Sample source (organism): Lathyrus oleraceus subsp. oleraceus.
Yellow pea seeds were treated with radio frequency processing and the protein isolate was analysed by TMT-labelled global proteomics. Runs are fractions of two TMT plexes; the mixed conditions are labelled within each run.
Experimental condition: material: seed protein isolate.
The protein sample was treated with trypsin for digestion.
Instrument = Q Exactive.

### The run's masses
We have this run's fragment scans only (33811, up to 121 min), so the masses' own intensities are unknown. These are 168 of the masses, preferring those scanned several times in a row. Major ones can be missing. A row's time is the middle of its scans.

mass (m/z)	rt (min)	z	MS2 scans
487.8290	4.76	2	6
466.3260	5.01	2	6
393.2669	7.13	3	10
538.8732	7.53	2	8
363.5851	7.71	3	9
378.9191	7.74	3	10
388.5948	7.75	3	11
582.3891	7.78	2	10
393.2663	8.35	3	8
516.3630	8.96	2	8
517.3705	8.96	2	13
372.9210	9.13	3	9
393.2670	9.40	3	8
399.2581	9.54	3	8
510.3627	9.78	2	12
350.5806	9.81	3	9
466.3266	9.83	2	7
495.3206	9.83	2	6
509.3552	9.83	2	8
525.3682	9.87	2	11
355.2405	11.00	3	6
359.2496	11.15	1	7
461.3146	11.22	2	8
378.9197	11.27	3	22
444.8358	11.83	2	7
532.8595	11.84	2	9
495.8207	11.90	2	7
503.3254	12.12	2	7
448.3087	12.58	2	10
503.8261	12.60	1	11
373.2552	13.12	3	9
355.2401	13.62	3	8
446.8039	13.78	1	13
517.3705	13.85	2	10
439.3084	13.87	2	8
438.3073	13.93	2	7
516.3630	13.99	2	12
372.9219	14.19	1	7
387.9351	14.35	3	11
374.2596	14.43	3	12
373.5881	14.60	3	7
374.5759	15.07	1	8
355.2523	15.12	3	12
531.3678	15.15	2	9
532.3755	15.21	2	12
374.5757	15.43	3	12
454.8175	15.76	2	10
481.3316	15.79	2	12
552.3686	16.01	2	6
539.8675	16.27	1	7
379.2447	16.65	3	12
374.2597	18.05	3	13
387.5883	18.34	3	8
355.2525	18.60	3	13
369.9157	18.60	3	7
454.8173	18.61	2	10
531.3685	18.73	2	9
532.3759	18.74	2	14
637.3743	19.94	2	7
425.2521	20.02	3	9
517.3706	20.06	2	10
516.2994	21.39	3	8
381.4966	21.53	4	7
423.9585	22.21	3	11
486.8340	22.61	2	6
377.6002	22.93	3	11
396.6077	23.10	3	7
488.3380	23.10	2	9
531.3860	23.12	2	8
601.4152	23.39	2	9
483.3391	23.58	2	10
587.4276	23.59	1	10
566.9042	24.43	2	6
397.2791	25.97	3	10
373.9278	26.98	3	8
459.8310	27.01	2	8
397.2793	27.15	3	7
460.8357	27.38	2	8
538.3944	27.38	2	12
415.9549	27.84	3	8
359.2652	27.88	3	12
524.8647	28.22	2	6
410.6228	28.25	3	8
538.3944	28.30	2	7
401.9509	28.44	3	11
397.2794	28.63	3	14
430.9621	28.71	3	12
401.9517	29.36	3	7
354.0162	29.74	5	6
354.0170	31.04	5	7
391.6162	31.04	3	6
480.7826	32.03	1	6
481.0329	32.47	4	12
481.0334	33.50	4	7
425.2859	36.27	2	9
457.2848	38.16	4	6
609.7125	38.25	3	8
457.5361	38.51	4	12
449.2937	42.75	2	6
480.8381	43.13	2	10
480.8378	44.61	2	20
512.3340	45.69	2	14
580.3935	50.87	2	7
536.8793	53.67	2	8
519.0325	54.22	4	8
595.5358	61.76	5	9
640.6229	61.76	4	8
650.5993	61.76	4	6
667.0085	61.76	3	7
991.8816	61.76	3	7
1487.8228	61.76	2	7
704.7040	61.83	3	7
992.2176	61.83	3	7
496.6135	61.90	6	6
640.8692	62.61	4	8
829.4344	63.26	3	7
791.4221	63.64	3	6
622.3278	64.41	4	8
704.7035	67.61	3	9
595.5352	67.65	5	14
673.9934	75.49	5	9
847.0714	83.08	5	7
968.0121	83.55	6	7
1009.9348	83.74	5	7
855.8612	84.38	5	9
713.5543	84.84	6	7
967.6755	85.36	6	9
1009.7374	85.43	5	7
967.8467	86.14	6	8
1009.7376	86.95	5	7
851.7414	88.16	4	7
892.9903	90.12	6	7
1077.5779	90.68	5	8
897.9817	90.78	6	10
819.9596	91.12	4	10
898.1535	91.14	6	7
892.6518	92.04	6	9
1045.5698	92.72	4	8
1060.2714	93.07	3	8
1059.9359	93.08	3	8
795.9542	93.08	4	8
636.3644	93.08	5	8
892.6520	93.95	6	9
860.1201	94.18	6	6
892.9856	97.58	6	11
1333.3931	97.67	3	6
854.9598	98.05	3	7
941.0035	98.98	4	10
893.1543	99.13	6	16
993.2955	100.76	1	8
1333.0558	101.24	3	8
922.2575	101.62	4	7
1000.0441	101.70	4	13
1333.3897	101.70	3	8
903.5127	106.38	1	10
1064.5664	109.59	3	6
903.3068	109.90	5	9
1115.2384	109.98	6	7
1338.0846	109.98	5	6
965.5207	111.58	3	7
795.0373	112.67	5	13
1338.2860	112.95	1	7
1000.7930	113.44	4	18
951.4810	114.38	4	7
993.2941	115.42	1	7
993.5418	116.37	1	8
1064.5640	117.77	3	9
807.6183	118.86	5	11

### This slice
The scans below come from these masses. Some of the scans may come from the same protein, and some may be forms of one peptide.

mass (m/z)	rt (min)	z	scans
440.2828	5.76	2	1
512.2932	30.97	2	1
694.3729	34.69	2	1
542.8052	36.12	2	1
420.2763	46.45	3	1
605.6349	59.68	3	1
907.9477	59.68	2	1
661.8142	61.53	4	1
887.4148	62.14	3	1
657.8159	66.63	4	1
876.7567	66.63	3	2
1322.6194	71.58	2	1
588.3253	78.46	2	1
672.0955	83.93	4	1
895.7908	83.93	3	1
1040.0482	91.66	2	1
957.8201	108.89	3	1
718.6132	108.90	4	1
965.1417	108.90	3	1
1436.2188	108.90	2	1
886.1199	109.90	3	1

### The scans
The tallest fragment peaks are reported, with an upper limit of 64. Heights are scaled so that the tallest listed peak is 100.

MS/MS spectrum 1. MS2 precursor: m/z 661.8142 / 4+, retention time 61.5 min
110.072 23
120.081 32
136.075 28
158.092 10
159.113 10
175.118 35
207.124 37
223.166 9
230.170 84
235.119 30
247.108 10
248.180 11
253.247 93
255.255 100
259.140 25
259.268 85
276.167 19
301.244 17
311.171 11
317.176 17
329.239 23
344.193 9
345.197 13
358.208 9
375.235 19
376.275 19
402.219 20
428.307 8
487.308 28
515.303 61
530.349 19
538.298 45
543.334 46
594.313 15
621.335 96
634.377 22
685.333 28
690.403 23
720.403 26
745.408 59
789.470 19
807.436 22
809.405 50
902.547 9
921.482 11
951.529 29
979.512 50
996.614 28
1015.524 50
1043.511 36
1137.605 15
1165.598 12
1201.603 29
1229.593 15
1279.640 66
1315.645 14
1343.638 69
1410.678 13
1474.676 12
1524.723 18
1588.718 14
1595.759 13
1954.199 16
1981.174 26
Peak identities:
* 175.118 = y1
* 276.167 = y2
* 375.235 = y3
* 538.298 = y4
* 685.333 = y5
* 345.197 = b1
* 402.219 = b2
* 515.303 = b3
* 809.405 = b5
* 1043.511 = b7
* 1229.593 = b8
* 1343.638 = b9
* 1474.676 = b10
* 1588.718 = b11
* 158.092 = y1-17
* 259.140 = y2-17
* 358.208 = y3-17
* 621.335 = y5-64
* 720.403 = y6-64
* 807.436 = y7-64
* 921.482 = y8-64
* 745.408 = b5-64
* 979.512 = b7-64
* 1165.598 = b8-64
* 1279.640 = b9-64
* 1410.678 = b10-64
* 1524.723 = b11-64
* 1595.759 = b12-64
* 487.308 = a3
* 1015.524 = a7
* 1201.603 = a8
* 1315.645 = a9
* 110.072 = imm. H
* 120.081 = imm. F
* 136.075 = imm. Y
* 230.170 = whole tag
Candidates, best first:
1. [TMT6plex]-DGIFM[Oxidation]PHWNMNANSVM[Oxidation]YVTR (prob. 0.98)
From: Cupin type-1 domain-containing protein (KIW84_032049, A0A9D4XTC5)

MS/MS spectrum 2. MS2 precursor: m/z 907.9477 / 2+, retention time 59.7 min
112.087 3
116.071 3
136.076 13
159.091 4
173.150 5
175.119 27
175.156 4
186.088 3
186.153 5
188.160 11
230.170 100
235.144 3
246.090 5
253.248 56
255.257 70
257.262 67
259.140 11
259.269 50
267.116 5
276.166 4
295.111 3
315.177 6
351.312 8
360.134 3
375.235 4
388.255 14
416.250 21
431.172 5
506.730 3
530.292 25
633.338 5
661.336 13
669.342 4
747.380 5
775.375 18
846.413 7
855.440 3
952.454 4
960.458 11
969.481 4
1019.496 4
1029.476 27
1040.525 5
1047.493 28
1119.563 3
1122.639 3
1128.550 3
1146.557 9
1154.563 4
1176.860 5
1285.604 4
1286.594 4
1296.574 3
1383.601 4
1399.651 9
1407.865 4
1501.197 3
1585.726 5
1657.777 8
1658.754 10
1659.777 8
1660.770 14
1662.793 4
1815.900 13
Against scan 1, this peptide measures about 829.35 Da lighter. Recurring here: that scan's y1, y2 and y3.
Peak identities:
* 175.119 = y1
* 276.166 = y2
* 375.235 = y3
* 669.342 = y5
* 855.440 = y7
* 969.481 = y8
* 1040.525 = y9
* 1154.563 = y10
* 1285.604 = y11
* 1399.651 = y12
* 416.250 = b1
* 530.292 = b2
* 661.336 = b3
* 775.375 = b4
* 846.413 = b5
* 960.458 = b6
* 1047.493 = b7
* 1146.557 = b8
* 259.140 = y2-17
* 952.454 = y8-17
* 1029.476 = b7-18
* 1128.550 = b8-18
* 388.255 = a1
* 633.338 = a3
* 747.380 = a4
* 1019.496 = a7
* 360.134 = int NMN
* 431.172 = int NMNA
* 112.087 = imm. R-17
* 136.076 = imm. Y
* 159.091 = imm. W
* 230.170 = whole tag
Candidates, best first:
1. [TMT6plex]-WNMNANSVMYVTR (prob. 0.99)
From: Cupin type-1 domain-containing protein (KIW84_032049, A0A9D4XTC5)

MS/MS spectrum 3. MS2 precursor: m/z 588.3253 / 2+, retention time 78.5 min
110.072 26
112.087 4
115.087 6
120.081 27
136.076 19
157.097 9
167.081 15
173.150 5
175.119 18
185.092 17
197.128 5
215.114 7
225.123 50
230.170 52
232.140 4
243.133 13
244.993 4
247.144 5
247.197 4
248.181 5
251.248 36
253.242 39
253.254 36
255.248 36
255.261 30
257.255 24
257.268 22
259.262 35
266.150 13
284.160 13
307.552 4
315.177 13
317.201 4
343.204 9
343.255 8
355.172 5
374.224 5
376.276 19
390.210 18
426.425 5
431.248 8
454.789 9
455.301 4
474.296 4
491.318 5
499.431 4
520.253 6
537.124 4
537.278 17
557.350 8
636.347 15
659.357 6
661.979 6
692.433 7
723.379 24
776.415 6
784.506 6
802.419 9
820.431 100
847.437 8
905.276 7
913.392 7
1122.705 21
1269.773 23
Peak identities:
* 175.119 = y1
* 232.140 = y2
* 390.210 = y4
* 537.278 = y5
* 636.347 = y6
* 723.379 = y7
* 820.431 = y8
* 243.133 = b2
* 215.114 = y2-17
* 315.177 = y3-18
* 520.253 = y5-17
* 802.419 = y8-18
* 225.123 = b2-18
* 266.150 = int PSV-18
* 284.160 = int PSV
* 112.087 = imm. R-17
* 120.081 = imm. F
Candidates, best first:
1. [Acetyl]-SIIPSVFGTGR (prob. 0.99)
From: a variant or close relative of SHSP domain-containing protein (KIW84_021205, A0A9D4Y754)

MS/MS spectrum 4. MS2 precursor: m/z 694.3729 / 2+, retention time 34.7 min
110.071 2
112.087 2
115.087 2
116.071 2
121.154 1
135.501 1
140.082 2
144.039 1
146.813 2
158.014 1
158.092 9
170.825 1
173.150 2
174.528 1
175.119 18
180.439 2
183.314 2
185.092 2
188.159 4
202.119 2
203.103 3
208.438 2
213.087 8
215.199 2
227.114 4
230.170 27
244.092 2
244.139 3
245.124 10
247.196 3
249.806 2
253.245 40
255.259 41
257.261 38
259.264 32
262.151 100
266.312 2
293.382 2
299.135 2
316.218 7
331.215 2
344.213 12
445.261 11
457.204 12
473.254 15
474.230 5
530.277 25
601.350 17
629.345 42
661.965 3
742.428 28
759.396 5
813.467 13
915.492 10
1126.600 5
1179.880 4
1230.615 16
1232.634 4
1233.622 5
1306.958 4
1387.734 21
Peak identities:
* 175.119 = y1
* 262.151 = y2
* 474.230 = y4
* 759.396 = y7
* 915.492 = y9
* 344.213 = b1
* 473.254 = b2
* 530.277 = b3
* 629.345 = b4
* 742.428 = b5
* 813.467 = b6
* 1126.600 = b9
* 158.092 = y1-17
* 244.139 = y2-18
* 245.124 = y2-17
* 457.204 = y4-17
* 316.218 = a1
* 445.261 = a2
* 601.350 = a4
* 1387.734 = precursor
* 185.092 = int PD-28
* 213.087 = int PD
* 112.087 = imm. R-17
* 230.170 = whole tag
Candidates, best first:
1. [TMT6plex]-NEGVLATPDSR (prob. 0.99)
From: Cupin type-1 domain-containing protein (KIW84_032049, A0A9D4XTC5)

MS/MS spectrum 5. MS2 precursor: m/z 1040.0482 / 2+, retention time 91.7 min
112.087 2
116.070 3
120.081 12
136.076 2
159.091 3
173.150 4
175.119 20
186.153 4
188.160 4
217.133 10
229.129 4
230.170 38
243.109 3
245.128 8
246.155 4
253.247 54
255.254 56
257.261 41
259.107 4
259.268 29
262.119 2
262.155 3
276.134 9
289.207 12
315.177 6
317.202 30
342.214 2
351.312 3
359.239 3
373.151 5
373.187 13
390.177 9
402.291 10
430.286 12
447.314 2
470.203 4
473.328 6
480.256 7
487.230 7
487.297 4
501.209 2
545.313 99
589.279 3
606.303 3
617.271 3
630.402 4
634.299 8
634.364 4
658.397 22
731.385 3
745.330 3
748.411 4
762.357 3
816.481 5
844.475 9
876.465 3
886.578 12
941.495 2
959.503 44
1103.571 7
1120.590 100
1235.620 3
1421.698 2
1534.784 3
Peak identities:
* 175.119 = y1
* 246.155 = y2
* 359.239 = y3
* 487.297 = y4
* 634.364 = y5
* 748.411 = y6
* 876.465 = y7
* 1120.590 = y9
* 1235.620 = y10
* 1421.698 = y11
* 1534.784 = y12
* 317.202 = b1
* 430.286 = b2
* 545.313 = b3
* 658.397 = b4
* 844.475 = b5
* 959.503 = b6
* 229.129 = y2-17
* 342.214 = y3-17
* 731.385 = y6-17
* 1103.571 = y9-17
* 941.495 = b6-18
* 289.207 = a1
* 402.291 = a2
* 630.402 = a4
* 816.481 = a5
* 217.133 = int PF-28
* 243.109 = int QN
* 245.128 = int PF
* 262.119 = int NF
* 276.134 = int FQ
* 373.187 = int PFQ
* 390.177 = int FQN
* 487.230 = int PFQN
* 634.299 = int PFQNF
* 762.357 = int PFQNFQ
* 112.087 = imm. R-17
* 120.081 = imm. F
* 159.091 = imm. W
* 230.170 = whole tag
Candidates, best first:
1. [TMT6plex]-SLDLWDPFQNFQLAR (prob. 0.99)
From: SHSP domain-containing protein (KIW84_021205, A0A9D4Y754)

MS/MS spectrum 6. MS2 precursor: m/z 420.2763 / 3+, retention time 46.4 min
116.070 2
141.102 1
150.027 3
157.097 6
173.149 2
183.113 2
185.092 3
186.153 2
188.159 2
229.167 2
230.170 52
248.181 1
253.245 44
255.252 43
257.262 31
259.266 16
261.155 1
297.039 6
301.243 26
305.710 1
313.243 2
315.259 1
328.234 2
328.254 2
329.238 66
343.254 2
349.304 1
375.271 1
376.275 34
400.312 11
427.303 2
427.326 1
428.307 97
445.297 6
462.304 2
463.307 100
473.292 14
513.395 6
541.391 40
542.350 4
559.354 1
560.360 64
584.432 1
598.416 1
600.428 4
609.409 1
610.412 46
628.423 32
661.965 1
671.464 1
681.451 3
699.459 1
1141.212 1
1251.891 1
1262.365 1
Peak identities:
* 376.275 = y1
* 463.307 = y2
* 560.360 = y3
* 329.238 = b1
* 428.307 = b2
* 541.391 = b3
* 628.423 = b4
* 699.459 = b5
* 445.297 = y2-18
* 542.350 = y3-18
* 610.412 = b4-18
* 681.451 = b5-18
* 301.243 = a1
* 400.312 = a2
* 513.395 = a3
* 600.428 = a4
* 671.464 = a5
* 157.097 = int PS-28
* 185.092 = int PS
* 230.170 = whole tag
Candidates, best first:
1. [TMT6plex]-VVISAPSK[TMT6plex] (prob. 0.99)
From: Glyceraldehyde-3-phosphate dehydrogenase (KIW84_052836, A0A9D4WR48)

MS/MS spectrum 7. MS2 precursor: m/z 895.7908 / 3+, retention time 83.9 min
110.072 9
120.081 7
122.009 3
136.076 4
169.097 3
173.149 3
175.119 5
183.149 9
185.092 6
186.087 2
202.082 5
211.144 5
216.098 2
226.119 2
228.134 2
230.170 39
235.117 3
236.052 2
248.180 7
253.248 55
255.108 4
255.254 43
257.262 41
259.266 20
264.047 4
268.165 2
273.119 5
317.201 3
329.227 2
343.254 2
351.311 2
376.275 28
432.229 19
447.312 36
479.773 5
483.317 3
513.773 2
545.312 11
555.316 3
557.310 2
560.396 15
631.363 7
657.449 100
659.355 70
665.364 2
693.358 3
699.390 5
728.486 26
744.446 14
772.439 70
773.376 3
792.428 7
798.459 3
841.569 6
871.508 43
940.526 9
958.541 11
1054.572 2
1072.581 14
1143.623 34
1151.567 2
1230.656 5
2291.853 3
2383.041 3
Peak identities:
* 376.275 = y1
* 447.312 = y2
* 560.396 = y3
* 657.449 = y4
* 329.227 = y4^2+
* 728.486 = y5
* 841.569 = y6
* 317.201 = b1
* 432.229 = b2
* 545.312 = b3
* 659.355 = b4
* 772.439 = b5
* 871.508 = b6
* 958.541 = b7
* 1072.581 = b8
* 1143.623 = b9
* 1230.656 = b10
* 940.526 = b7-18
* 1054.572 = b8-18
* 631.363 = a4
* 744.446 = a5
* 169.097 = int AP
* 183.149 = int PL-28
* 186.087 = int NA
* 202.082 = int SN
* 211.144 = int PL
* 216.098 = int TN
* 228.134 = int LN
* 236.052 = int NC[+45.9877]-28
* 255.108 = int SNA-18
* 264.047 = int NC[+45.9877]
* 273.119 = int SNA
* 230.170 = whole tag
Candidates, best first:
1. [+229.1629]-SDLNIVSNASC[+45.9877]TTNC[+45.9877]LAPLAK[+229.1629] (prob. 0.90)
From: Glyceraldehyde-3-phosphate dehydrogenase (KIW84_052836, A0A9D4WR48)

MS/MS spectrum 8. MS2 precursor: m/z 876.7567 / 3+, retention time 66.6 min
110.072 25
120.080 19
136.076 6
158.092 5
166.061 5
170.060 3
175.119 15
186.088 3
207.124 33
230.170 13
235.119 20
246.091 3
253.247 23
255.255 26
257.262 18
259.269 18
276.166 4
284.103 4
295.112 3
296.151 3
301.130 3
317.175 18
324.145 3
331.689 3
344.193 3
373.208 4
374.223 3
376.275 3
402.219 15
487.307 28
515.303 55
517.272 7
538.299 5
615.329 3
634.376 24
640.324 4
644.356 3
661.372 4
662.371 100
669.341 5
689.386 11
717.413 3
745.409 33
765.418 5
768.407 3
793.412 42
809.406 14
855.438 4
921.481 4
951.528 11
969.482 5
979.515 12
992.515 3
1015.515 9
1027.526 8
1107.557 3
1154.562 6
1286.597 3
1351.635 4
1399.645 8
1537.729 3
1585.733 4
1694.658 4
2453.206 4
Compared with scan 1, this peptide measures about 15.98 Da lighter. Recurring here: that scan's b2, b3, y1, y2 and y4. Moved by the same mass: scan 1's b5 to 793.412, b7 to 1027.526, y5 to 669.341.
Peak identities:
* 175.119 = y1
* 276.166 = y2
* 538.299 = y4
* 669.341 = y5
* 768.407 = y6
* 855.438 = y7
* 969.482 = y8
* 1154.562 = y10
* 402.219 = b2
* 515.303 = b3
* 662.371 = b4
* 793.412 = b5
* 1027.526 = b7
* 158.092 = y1-17
* 1351.635 = y12-64
* 1537.729 = y13-64
* 644.356 = b4-18
* 374.223 = a2
* 487.307 = a3
* 634.376 = a4
* 765.418 = a5
* 186.088 = int NA
* 207.124 = int PH-28
* 235.119 = int PH
* 295.112 = int MY
* 296.151 = int HW-28
* 301.130 = int WN
* 324.145 = int HW
* 110.072 = imm. H
* 120.080 = imm. F
* 136.076 = imm. Y
* 230.170 = whole tag
Candidates, best first:
1. [TMT6plex]-DGIFMPHWNM[Oxidation]NANSVMYVTR (prob. 0.55)
2. [TMT6plex]-DGIFM[Oxidation]PHWNMNANSVMYVTR (prob. 0.35)
From: Cupin type-1 domain-containing protein (KIW84_032049, A0A9D4XTC5)

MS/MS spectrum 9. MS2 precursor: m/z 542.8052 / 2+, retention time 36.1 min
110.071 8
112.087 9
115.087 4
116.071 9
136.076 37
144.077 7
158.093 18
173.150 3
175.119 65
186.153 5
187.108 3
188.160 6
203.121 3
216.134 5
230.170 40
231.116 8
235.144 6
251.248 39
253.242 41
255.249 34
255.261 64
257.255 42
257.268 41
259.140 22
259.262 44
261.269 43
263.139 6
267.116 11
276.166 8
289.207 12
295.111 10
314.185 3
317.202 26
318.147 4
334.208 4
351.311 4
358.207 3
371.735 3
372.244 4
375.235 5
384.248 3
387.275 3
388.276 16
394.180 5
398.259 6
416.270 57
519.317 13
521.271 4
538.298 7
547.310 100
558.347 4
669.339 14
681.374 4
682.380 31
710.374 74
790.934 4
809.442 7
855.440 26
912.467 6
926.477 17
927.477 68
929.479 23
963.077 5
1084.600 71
Compared with scan 2, this peptide measures about 730.29 Da lighter. Recurring here: scan 2's y1, y2, y3 and y5. Moved by the same mass: that scan's b7 to 317.202 (b1 here), b8 to 416.270 (b2 here).
Peak identities:
* 175.119 = y1
* 276.166 = y2
* 375.235 = y3
* 538.298 = y4
* 669.339 = y5
* 317.202 = b1
* 416.270 = b2
* 547.310 = b3
* 710.374 = b4
* 809.442 = b5
* 158.093 = y1-17
* 259.140 = y2-17
* 358.207 = y3-17
* 521.271 = y4-17
* 398.259 = b2-18
* 289.207 = a1
* 388.276 = a2
* 519.317 = a3
* 682.380 = a4
* 1084.600 = precursor
* 394.180 = int VMY
* 112.087 = imm. R-17
* 136.076 = imm. Y
* 230.170 = whole tag
Candidates, best first:
1. [TMT6plex]-SVMYVTR (prob. 0.99)
From: Cupin type-1 domain-containing protein (KIW84_032049, A0A9D4XTC5)

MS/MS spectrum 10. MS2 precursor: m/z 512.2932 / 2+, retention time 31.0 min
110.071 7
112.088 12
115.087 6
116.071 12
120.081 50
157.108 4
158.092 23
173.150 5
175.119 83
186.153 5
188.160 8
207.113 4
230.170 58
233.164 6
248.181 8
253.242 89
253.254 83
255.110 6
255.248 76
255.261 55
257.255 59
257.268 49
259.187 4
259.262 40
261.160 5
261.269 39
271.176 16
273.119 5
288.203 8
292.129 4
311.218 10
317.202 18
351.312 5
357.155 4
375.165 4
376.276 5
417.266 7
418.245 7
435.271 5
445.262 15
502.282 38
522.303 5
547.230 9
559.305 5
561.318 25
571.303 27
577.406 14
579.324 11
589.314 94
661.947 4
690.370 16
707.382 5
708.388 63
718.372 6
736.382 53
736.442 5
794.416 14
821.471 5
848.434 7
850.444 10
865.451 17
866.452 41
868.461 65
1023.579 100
Peak identities:
* 175.119 = y1
* 288.203 = y2
* 435.271 = y3
* 522.303 = y4
* 579.324 = y5
* 707.382 = y6
* 317.202 = b1
* 445.262 = b2
* 502.282 = b3
* 589.314 = b4
* 736.382 = b5
* 157.108 = y1-18
* 158.092 = y1-17
* 271.176 = y2-17
* 418.245 = y3-17
* 561.318 = y5-18
* 571.303 = b4-18
* 718.372 = b5-18
* 417.266 = a2
* 708.388 = a5
* 1023.579 = precursor
* 255.110 = int QGS-18
* 273.119 = int QGS
* 292.129 = int GSF
* 112.088 = imm. R-17
* 120.081 = imm. F
* 230.170 = whole tag
Candidates, best first:
1. [TMT6plex]-SQGSFLR (prob. 0.99)
From: SHSP domain-containing protein (KIW84_021205, A0A9D4Y754)

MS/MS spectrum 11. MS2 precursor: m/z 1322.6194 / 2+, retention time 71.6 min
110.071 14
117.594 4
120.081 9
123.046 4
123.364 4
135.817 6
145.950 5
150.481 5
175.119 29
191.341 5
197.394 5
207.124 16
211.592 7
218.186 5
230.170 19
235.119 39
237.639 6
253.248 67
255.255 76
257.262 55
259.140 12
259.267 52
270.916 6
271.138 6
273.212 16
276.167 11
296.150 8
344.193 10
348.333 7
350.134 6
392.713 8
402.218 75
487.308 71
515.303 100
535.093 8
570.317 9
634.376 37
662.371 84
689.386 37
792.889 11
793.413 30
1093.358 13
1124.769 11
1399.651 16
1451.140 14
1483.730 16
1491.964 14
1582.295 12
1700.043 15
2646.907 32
Same neutral mass as scan 1, in a different charge state, but 10 min later. A modification may sit on another residue here, which would move the fragments between the two sites. The peaks in common include that scan's b2, b3, y1 and y2.
Peak identities:
* 175.119 = y1
* 276.167 = y2
* 402.218 = b2
* 515.303 = b3
* 662.371 = b4
* 793.413 = b5
* 259.140 = y2-17
* 487.308 = a3
* 634.376 = a4
* 110.071 = imm. H
* 120.081 = imm. F
* 230.170 = whole tag
Candidates, best first:
1. [TMT6plex]-DGIFMPHWNM[Oxidation]NANSVM[Oxidation]YVTR (prob. 0.85)
From: Cupin type-1 domain-containing protein (KIW84_032049, A0A9D4XTC5)

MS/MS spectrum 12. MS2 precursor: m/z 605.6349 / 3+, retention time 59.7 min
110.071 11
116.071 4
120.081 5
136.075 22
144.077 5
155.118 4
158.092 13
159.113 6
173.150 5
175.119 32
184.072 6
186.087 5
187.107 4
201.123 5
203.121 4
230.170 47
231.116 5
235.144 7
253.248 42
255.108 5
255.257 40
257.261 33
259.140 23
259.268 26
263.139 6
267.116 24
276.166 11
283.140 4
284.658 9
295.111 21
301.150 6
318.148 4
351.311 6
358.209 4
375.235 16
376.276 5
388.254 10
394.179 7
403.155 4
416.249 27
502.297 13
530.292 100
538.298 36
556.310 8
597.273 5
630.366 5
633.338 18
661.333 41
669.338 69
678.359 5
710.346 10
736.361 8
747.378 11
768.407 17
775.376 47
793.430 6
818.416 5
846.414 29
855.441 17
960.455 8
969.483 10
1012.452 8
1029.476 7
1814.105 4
Same neutral mass as scan 2, in a different charge state and at about the same time. Shared peaks include that scan's b5, b6, y1, y2, y3, y5, y7 and y8.
Peak identities:
* 175.119 = y1
* 276.166 = y2
* 375.235 = y3
* 538.298 = y4
* 669.338 = y5
* 768.407 = y6
* 855.441 = y7
* 969.483 = y8
* 416.249 = b1
* 530.292 = b2
* 661.333 = b3
* 775.376 = b4
* 846.414 = b5
* 960.455 = b6
* 158.092 = y1-17
* 259.140 = y2-17
* 358.209 = y3-17
* 1029.476 = b7-18
* 388.254 = a1
* 502.297 = a2
* 633.338 = a3
* 747.378 = a4
* 818.416 = a5
* 159.113 = int SV-28
* 186.087 = int NA
* 187.107 = int SV
* 201.123 = int VT
* 203.121 = int VM-28
* 231.116 = int VM
* 235.144 = int YV-28
* 263.139 = int YV
* 267.116 = int MY-28
* 283.140 = int NSV-18
* 295.111 = int MY
* 301.150 = int NSV
* 318.148 = int SVM
* 394.179 = int VMY
* 136.075 = imm. Y
* 230.170 = whole tag
Candidates, best first:
1. [TMT6plex]-WNMNANSVMYVTR (prob. 0.99)
From: Cupin type-1 domain-containing protein (KIW84_032049, A0A9D4XTC5)

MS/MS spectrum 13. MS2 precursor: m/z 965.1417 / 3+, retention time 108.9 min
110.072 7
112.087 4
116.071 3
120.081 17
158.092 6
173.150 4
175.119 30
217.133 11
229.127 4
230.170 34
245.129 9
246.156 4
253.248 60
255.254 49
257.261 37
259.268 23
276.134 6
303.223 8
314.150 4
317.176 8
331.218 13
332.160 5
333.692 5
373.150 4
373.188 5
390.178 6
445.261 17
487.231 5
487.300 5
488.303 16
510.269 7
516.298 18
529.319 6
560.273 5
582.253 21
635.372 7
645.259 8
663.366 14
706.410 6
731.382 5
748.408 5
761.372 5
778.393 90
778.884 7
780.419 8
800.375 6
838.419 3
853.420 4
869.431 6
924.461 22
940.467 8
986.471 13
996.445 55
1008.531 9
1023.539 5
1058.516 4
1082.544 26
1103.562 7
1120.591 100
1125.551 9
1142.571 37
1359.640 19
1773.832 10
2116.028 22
Compared with scan 5, the neutral mass is about 814.32 Da heavier. Shared peaks include scan 5's y1, y2, y4, y6 and y9. Moved by the same mass: scan 5's b6 to 1773.832 (b13 here).
Peak identities:
* 175.119 = y1
* 246.156 = y2
* 487.300 = y4
* 748.408 = y6
* 1023.539 = y8
* 1120.591 = y9
* 778.884 = y12^2+
* 2116.028 = y17
* 1058.516 = y17^2+
* 331.218 = b1
* 445.261 = b2
* 516.298 = b3
* 663.366 = b4
* 778.393 = b5
* 1773.832 = b13
* 158.092 = y1-17
* 229.127 = y2-17
* 731.382 = y6-17
* 1103.562 = y9-17
* 761.372 = b5-17
* 303.223 = a1
* 488.303 = a3
* 635.372 = a4
* 217.133 = int PF-28
* 245.129 = int PF
* 276.134 = int FQ
* 314.150 = int PFS-18
* 332.160 = int PFS
* 373.188 = int PFQ
* 390.178 = int FQN
* 487.231 = int PFQN
* 560.273 = int PFSLD
* 112.087 = imm. R-17
* 120.081 = imm. F
* 230.170 = whole tag
Candidates, best first:
1. [TMT6plex]-TNAFDPFSLDLWDPFQNFQLAR plus a sodium ion in place of a proton (+21.982 Da), site not determined (prob. 0.90)
From: SHSP domain-containing protein (KIW84_021205, A0A9D4Y754)

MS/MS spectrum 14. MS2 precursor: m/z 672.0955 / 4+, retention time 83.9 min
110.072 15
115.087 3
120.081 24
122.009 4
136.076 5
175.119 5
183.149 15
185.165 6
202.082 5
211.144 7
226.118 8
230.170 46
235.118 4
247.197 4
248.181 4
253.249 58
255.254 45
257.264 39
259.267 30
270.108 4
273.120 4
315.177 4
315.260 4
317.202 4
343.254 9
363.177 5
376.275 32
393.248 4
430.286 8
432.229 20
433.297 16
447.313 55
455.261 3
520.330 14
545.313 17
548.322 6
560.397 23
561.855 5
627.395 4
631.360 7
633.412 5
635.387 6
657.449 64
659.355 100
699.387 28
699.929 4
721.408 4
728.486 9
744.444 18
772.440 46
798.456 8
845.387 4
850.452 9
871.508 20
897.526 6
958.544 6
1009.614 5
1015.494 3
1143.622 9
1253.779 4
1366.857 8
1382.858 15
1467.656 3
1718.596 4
Same neutral mass as scan 7, in a different charge state and at about the same time. The peaks in common include scan 7's b6, b7, b9, y1, y2, y3, y4 and y5.
Peak identities:
* 376.275 = y1
* 447.313 = y2
* 560.397 = y3
* 657.449 = y4
* 728.486 = y5
* 317.202 = b1
* 432.229 = b2
* 545.313 = b3
* 659.355 = b4
* 772.440 = b5
* 871.508 = b6
* 958.544 = b7
* 1143.622 = b9
* 430.286 = y2-17
* 631.360 = a4
* 744.444 = a5
* 183.149 = int PL-28
* 202.082 = int SN
* 211.144 = int PL
* 273.120 = int SNA
* 230.170 = whole tag
Candidates, best first:
1. [+229.1629]-SDLNIVSNASC[+45.9877]TTNC[+45.9877]LAPLAK[+229.1629] (prob. 0.90)
From: Glyceraldehyde-3-phosphate dehydrogenase (KIW84_052836, A0A9D4WR48)

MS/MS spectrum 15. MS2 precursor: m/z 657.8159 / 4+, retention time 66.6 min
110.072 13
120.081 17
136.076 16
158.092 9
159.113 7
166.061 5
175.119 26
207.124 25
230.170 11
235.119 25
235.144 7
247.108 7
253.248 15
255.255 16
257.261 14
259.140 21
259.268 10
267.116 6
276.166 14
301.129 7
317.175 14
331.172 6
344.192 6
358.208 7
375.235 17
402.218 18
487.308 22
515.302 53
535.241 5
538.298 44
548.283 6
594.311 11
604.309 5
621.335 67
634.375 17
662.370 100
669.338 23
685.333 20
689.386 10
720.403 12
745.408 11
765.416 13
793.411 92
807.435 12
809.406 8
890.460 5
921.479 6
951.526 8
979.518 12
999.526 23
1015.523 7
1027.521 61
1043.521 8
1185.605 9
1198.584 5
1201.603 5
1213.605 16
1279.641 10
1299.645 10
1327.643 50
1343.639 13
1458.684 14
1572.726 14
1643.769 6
Compared with scan 11, this peptide measures about 15.99 Da lighter. Recurring here: scan 11's b2, b3, b4, b5, y1 and y2.
Peak identities:
* 175.119 = y1
* 276.166 = y2
* 375.235 = y3
* 538.298 = y4
* 685.333 = y5
* 402.218 = b2
* 515.302 = b3
* 662.370 = b4
* 793.411 = b5
* 890.460 = b6
* 1027.521 = b7
* 1213.605 = b8
* 1327.643 = b9
* 1458.684 = b10
* 1572.726 = b11
* 1643.769 = b12
* 158.092 = y1-17
* 259.140 = y2-17
* 358.208 = y3-17
* 621.335 = y5-64
* 720.403 = y6-64
* 807.435 = y7-64
* 921.479 = y8-64
* 487.308 = a3
* 634.375 = a4
* 765.416 = a5
* 999.526 = a7
* 1185.605 = a8
* 1299.645 = a9
* 207.124 = int PH-28
* 235.119 = int PH
* 301.129 = int WN
* 535.241 = int PHWN
* 110.072 = imm. H
* 120.081 = imm. F
* 136.076 = imm. Y
* 230.170 = whole tag
Candidates, best first:
1. [TMT6plex]-DGIFMPHWNMNANSVM[Oxidation]YVTR (prob. 0.90)
2. [TMT6plex]-DGIFMPHWNM[Oxidation]NANSVMYVTR (prob. 0.05)
From: Cupin type-1 domain-containing protein (KIW84_032049, A0A9D4XTC5)

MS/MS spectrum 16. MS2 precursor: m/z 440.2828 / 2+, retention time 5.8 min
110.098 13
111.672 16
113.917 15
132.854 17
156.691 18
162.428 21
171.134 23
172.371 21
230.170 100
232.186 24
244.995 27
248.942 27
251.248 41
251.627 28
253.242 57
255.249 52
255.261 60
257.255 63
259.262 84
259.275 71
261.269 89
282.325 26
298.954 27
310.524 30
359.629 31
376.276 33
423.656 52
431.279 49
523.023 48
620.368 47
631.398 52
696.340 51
Peak identities: none made
Candidates, best first: none found

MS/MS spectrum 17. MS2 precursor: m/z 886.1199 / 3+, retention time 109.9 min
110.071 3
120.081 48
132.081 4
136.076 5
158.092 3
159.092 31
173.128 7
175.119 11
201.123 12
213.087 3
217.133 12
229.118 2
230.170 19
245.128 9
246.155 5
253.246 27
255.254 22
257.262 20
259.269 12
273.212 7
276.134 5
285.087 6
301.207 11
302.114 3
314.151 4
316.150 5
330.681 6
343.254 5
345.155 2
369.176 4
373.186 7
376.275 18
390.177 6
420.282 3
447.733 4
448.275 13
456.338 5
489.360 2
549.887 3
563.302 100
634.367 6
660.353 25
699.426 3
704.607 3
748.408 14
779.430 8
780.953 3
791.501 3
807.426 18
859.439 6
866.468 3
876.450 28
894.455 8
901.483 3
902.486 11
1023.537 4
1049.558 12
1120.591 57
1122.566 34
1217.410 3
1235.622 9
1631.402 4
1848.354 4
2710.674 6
Compared with scan 5, the neutral mass is about 577.26 Da heavier. The peaks in common include that scan's y1, y2, y5, y6, y9 and y10. Moved by the same mass: that scan's b1 to 894.455 (b6 here), b3 to 1122.566 (b8 here).
Peak identities:
* 175.119 = y1
* 246.155 = y2
* 634.367 = y5
* 748.408 = y6
* 1023.537 = y8
* 1120.591 = y9
* 1235.622 = y10
* 301.207 = b1
* 448.275 = b2
* 563.302 = b3
* 660.353 = b4
* 807.426 = b5
* 894.455 = b6
* 1122.566 = b8
* 158.092 = y1-17
* 859.439 = y7-17
* 876.450 = b6-18
* 273.212 = a1
* 420.282 = a2
* 779.430 = a5
* 173.128 = int SL-28
* 201.123 = int SL
* 213.087 = int DP
* 217.133 = int PF-28
* 229.118 = int LD
* 245.128 = int PF
* 276.134 = int FQ
* 302.114 = int WD
* 316.150 = int SLD
* 373.186 = int PFQ
* 390.177 = int FQN
* 120.081 = imm. F
* 159.092 = imm. W
* 230.170 = whole tag
Candidates, best first:
1. [TMT6plex]-AFDPFSLDLWDPFQNFQLAR (prob. 0.99)
From: SHSP domain-containing protein (KIW84_021205, A0A9D4Y754)

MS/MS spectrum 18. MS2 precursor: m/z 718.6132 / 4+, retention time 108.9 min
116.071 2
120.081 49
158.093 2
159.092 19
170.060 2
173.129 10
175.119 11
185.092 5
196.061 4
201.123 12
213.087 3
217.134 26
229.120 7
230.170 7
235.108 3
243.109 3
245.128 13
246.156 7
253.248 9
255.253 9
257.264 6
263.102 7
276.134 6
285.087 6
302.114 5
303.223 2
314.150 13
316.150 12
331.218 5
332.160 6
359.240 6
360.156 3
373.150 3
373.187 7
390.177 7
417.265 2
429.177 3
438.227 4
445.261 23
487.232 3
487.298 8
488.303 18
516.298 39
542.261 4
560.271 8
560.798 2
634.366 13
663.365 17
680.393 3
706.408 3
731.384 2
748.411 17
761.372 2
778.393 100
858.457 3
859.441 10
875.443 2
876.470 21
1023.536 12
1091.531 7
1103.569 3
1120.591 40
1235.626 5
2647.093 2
Relative to scan 13, this peptide measures about 21.98 Da lighter. Shared peaks include scan 13's b4, b5, y1, y2, y4, y6, y8 and y9.
Peak identities:
* 175.119 = y1
* 246.156 = y2
* 359.240 = y3
* 487.298 = y4
* 634.366 = y5
* 748.411 = y6
* 876.470 = y7
* 1023.536 = y8
* 1120.591 = y9
* 560.798 = y9^2+
* 1235.626 = y10
* 331.218 = b1
* 445.261 = b2
* 516.298 = b3
* 663.365 = b4
* 778.393 = b5
* 875.443 = b6
* 158.093 = y1-17
* 731.384 = y6-17
* 859.441 = y7-17
* 1103.569 = y9-17
* 761.372 = b5-17
* 1091.531 = b8-18
* 303.223 = a1
* 417.265 = a2
* 488.303 = a3
* 173.129 = int SL-28
* 185.092 = int DP-28
* 201.123 = int SL
* 213.087 = int DP
* 217.134 = int PF-28
* 229.120 = int LD
* 235.108 = int FS
* 243.109 = int QN
* 245.128 = int PF
* 263.102 = int FD
* 276.134 = int FQ
* 302.114 = int WD
* 314.150 = int PFS-18
* 316.150 = int SLD
* 332.160 = int PFS
* 360.156 = int FDP
* 373.187 = int PFQ
* 390.177 = int FQN
* 487.232 = int PFQN
* 560.271 = int PFSLD
* 120.081 = imm. F
* 159.092 = imm. W
* 230.170 = whole tag
Candidates, best first:
1. [TMT6plex]-TNAFDPFSLDLWDPFQNFQLAR (prob. 0.99)
From: SHSP domain-containing protein (KIW84_021205, A0A9D4Y754)

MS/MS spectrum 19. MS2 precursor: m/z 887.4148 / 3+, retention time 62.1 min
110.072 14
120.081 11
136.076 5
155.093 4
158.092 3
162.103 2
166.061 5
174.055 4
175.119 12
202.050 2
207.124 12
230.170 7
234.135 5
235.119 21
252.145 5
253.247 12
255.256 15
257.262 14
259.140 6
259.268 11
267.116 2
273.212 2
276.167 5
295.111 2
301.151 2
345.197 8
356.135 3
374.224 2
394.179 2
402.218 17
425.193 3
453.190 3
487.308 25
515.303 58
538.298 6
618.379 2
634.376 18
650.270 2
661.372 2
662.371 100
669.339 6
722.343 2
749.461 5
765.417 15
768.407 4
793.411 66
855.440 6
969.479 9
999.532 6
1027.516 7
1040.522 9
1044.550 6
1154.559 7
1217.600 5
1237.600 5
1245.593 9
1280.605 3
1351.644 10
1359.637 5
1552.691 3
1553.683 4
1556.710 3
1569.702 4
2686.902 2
Compared with scan 1, the neutral mass is about 15.99 Da heavier. Recurring here: that scan's b1, b2, b3, y1, y2 and y4. Shifted by that mass: that scan's b8 to 1245.593, b9 to 1359.637.
Peak identities:
* 175.119 = y1
* 276.167 = y2
* 538.298 = y4
* 669.339 = y5
* 768.407 = y6
* 855.440 = y7
* 969.479 = y8
* 1040.522 = y9
* 1154.559 = y10
* 345.197 = b1
* 402.218 = b2
* 515.303 = b3
* 662.371 = b4
* 793.411 = b5
* 1027.516 = b7
* 1245.593 = b8
* 1359.637 = b9
* 158.092 = y1-17
* 259.140 = y2-17
* 1237.600 = y11-64
* 1351.644 = y12-64
* 1569.702 = y13-64
* 1556.710 = b11-64
* 374.224 = a2
* 487.308 = a3
* 634.376 = a4
* 765.417 = a5
* 999.532 = a7
* 1217.600 = a8
* 207.124 = int PH-28
* 235.119 = int PH
* 267.116 = int MY-28
* 295.111 = int MY
* 301.151 = int NSV
* 356.135 = int HW[Dioxidation]
* 394.179 = int VMY
* 453.190 = int PHW[Dioxidation]
* 110.072 = imm. H
* 120.081 = imm. F
* 136.076 = imm. Y
* 230.170 = whole tag
Candidates, best first:
1. [TMT6plex]-DGIFMPHW[Dioxidation]NM[Oxidation]NANSVMYVTR (prob. 0.90)
From: Cupin type-1 domain-containing protein (KIW84_032049, A0A9D4XTC5)

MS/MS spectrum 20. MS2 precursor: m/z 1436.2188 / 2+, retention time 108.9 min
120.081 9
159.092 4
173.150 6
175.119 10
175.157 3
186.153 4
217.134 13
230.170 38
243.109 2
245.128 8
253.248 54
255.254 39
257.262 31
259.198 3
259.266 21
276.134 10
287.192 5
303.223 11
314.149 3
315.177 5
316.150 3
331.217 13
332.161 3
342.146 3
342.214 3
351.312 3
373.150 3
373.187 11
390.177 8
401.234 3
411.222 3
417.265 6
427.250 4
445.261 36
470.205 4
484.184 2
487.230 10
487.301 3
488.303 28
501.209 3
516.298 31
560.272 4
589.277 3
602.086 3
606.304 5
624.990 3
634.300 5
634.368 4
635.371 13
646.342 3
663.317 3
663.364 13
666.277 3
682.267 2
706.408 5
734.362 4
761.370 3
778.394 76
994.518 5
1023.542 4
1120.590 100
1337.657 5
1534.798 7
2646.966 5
The same neutral mass as scan 18, at another charge and at about the same time. The peaks in common include that scan's b3, b4, b5, y1, y4, y5, y8 and y9.
Peak identities:
* 175.119 = y1
* 487.301 = y4
* 634.368 = y5
* 1023.542 = y8
* 1120.590 = y9
* 331.217 = b1
* 445.261 = b2
* 516.298 = b3
* 663.364 = b4
* 778.394 = b5
* 1337.657 = b10
* 342.214 = y3-17
* 427.250 = b2-18
* 646.342 = b4-17
* 761.370 = b5-17
* 303.223 = a1
* 417.265 = a2
* 488.303 = a3
* 635.371 = a4
* 217.134 = int PF-28
* 243.109 = int QN
* 245.128 = int PF
* 276.134 = int FQ
* 314.149 = int PFS-18
* 316.150 = int SLD
* 332.161 = int PFS
* 373.187 = int PFQ
* 390.177 = int FQN
* 487.230 = int PFQN
* 560.272 = int PFSLD
* 634.300 = int PFQNF
* 120.081 = imm. F
* 159.092 = imm. W
* 230.170 = whole tag
Candidates, best first:
1. [TMT6plex]-TNAFDPFSLDLWDPFQNFQLAR (prob. 0.99)
From: SHSP domain-containing protein (KIW84_021205, A0A9D4Y754)

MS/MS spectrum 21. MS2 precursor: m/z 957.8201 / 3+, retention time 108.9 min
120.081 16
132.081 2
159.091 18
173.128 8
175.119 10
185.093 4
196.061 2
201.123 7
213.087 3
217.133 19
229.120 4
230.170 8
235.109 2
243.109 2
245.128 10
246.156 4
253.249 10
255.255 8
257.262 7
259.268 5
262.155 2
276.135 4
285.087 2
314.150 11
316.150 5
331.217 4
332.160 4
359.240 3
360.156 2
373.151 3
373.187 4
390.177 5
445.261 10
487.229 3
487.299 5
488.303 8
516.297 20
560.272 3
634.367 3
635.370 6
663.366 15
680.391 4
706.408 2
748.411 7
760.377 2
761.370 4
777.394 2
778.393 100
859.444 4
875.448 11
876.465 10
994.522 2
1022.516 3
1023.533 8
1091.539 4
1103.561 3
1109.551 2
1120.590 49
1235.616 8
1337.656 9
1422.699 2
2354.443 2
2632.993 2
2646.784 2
The same neutral mass as scan 18, in a different charge state and at about the same time. Shared peaks include scan 18's y3, y4, y5, y6, y7, y8, y9 and y10.
Peak identities:
* 175.119 = y1
* 246.156 = y2
* 359.240 = y3
* 487.299 = y4
* 634.367 = y5
* 748.411 = y6
* 876.465 = y7
* 1023.533 = y8
* 1120.590 = y9
* 1235.616 = y10
* 331.217 = b1
* 445.261 = b2
* 516.297 = b3
* 663.366 = b4
* 778.393 = b5
* 875.448 = b6
* 1022.516 = b7
* 1109.551 = b8
* 1337.656 = b10
* 859.444 = y7-17
* 1103.561 = y9-17
* 760.377 = b5-18
* 761.370 = b5-17
* 1091.539 = b8-18
* 488.303 = a3
* 635.370 = a4
* 994.522 = a7
* 173.128 = int SL-28
* 185.093 = int DP-28
* 201.123 = int SL
* 213.087 = int DP
* 217.133 = int PF-28
* 229.120 = int LD
* 235.109 = int FS
* 243.109 = int QN
* 245.128 = int PF
* 276.135 = int FQ
* 314.150 = int PFS-18
* 316.150 = int SLD
* 332.160 = int PFS
* 360.156 = int FDP
* 373.187 = int PFQ
* 390.177 = int FQN
* 487.229 = int PFQN
* 560.272 = int PFSLD
* 120.081 = imm. F
* 159.091 = imm. W
* 230.170 = whole tag
Candidates, best first:
1. [TMT6plex]-TNAFDPFSLDLWDPFQNFQLAR (prob. 0.99)
From: SHSP domain-containing protein (KIW84_021205, A0A9D4Y754)

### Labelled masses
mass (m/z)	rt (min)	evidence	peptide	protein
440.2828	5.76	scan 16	no label	-
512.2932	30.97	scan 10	[TMT6plex]-SQGSFLR	SHSP domain-containing protein (A0A9D4Y754)
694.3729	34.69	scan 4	[TMT6plex]-NEGVLATPDSR	Cupin type-1 domain-containing protein (A0A9D4XTC5)
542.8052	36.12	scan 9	[TMT6plex]-SVMYVTR	Cupin type-1 domain-containing protein (A0A9D4XTC5)
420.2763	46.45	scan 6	[TMT6plex]-VVISAPSK[TMT6plex]	Glyceraldehyde-3-phosphate dehydrogenase (A0A9D4WR48)
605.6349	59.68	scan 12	[TMT6plex]-WNMNANSVMYVTR	Cupin type-1 domain-containing protein (A0A9D4XTC5)
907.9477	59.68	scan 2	[TMT6plex]-WNMNANSVMYVTR	Cupin type-1 domain-containing protein (A0A9D4XTC5)
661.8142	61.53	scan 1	[TMT6plex]-DGIFM[Oxidation]PHWNMNANSVM[Oxidation]YVTR	Cupin type-1 domain-containing protein (A0A9D4XTC5)
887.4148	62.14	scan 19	[TMT6plex]-DGIFMPHW[Dioxidation]NM[Oxidation]NANSVMYVTR	Cupin type-1 domain-containing protein (A0A9D4XTC5)
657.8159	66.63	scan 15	[TMT6plex]-DGIFMPHWNMNANSVM[Oxidation]YVTR (site uncertain)	Cupin type-1 domain-containing protein (A0A9D4XTC5)
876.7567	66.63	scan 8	[TMT6plex]-DGIFMPHWNM[Oxidation]NANSVMYVTR (site uncertain)	Cupin type-1 domain-containing protein (A0A9D4XTC5)
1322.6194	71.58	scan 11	[TMT6plex]-DGIFMPHWNM[Oxidation]NANSVM[Oxidation]YVTR	Cupin type-1 domain-containing protein (A0A9D4XTC5)
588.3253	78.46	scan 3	[Acetyl]-SIIPSVFGTGR	a variant or close relative of SHSP domain-containing protein (A0A9D4Y754)
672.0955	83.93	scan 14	[+229.1629]-SDLNIVSNASC[+45.9877]TTNC[+45.9877]LAPLAK[+229.1629]	Glyceraldehyde-3-phosphate dehydrogenase (A0A9D4WR48)
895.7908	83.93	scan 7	[+229.1629]-SDLNIVSNASC[+45.9877]TTNC[+45.9877]LAPLAK[+229.1629]	Glyceraldehyde-3-phosphate dehydrogenase (A0A9D4WR48)
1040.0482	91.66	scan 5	[TMT6plex]-SLDLWDPFQNFQLAR	SHSP domain-containing protein (A0A9D4Y754)
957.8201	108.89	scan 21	[TMT6plex]-TNAFDPFSLDLWDPFQNFQLAR	SHSP domain-containing protein (A0A9D4Y754)
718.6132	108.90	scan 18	[TMT6plex]-TNAFDPFSLDLWDPFQNFQLAR	SHSP domain-containing protein (A0A9D4Y754)
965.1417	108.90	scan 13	[TMT6plex]-TNAFDPFSLDLWDPFQNFQLAR + a sodium ion in place of a proton (+21.982 Da) (site open)	SHSP domain-containing protein (A0A9D4Y754)
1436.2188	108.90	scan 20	[TMT6plex]-TNAFDPFSLDLWDPFQNFQLAR	SHSP domain-containing protein (A0A9D4Y754)
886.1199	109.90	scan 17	[TMT6plex]-AFDPFSLDLWDPFQNFQLAR	SHSP domain-containing protein (A0A9D4Y754)

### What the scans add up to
- Scans 1, 2, 4, 8, 9, 11, 12, 15 and 19: 4 peptides of Cupin type-1 domain-containing protein (KIW84_032049, A0A9D4XTC5). These scans cover residues 435-454 and 547-557 of its 566 residues.
- Scans 3, 5, 10, 13, 17, 18, 20 and 21: 5 peptides of SHSP domain-containing protein (KIW84_021205, A0A9D4Y754) or of its close relatives.
- Scans 6, 7 and 14: 2 peptides of Glyceraldehyde-3-phosphate dehydrogenase (KIW84_052836, A0A9D4WR48). These scans cover residues 124-131 and 147-167 of its 340 residues.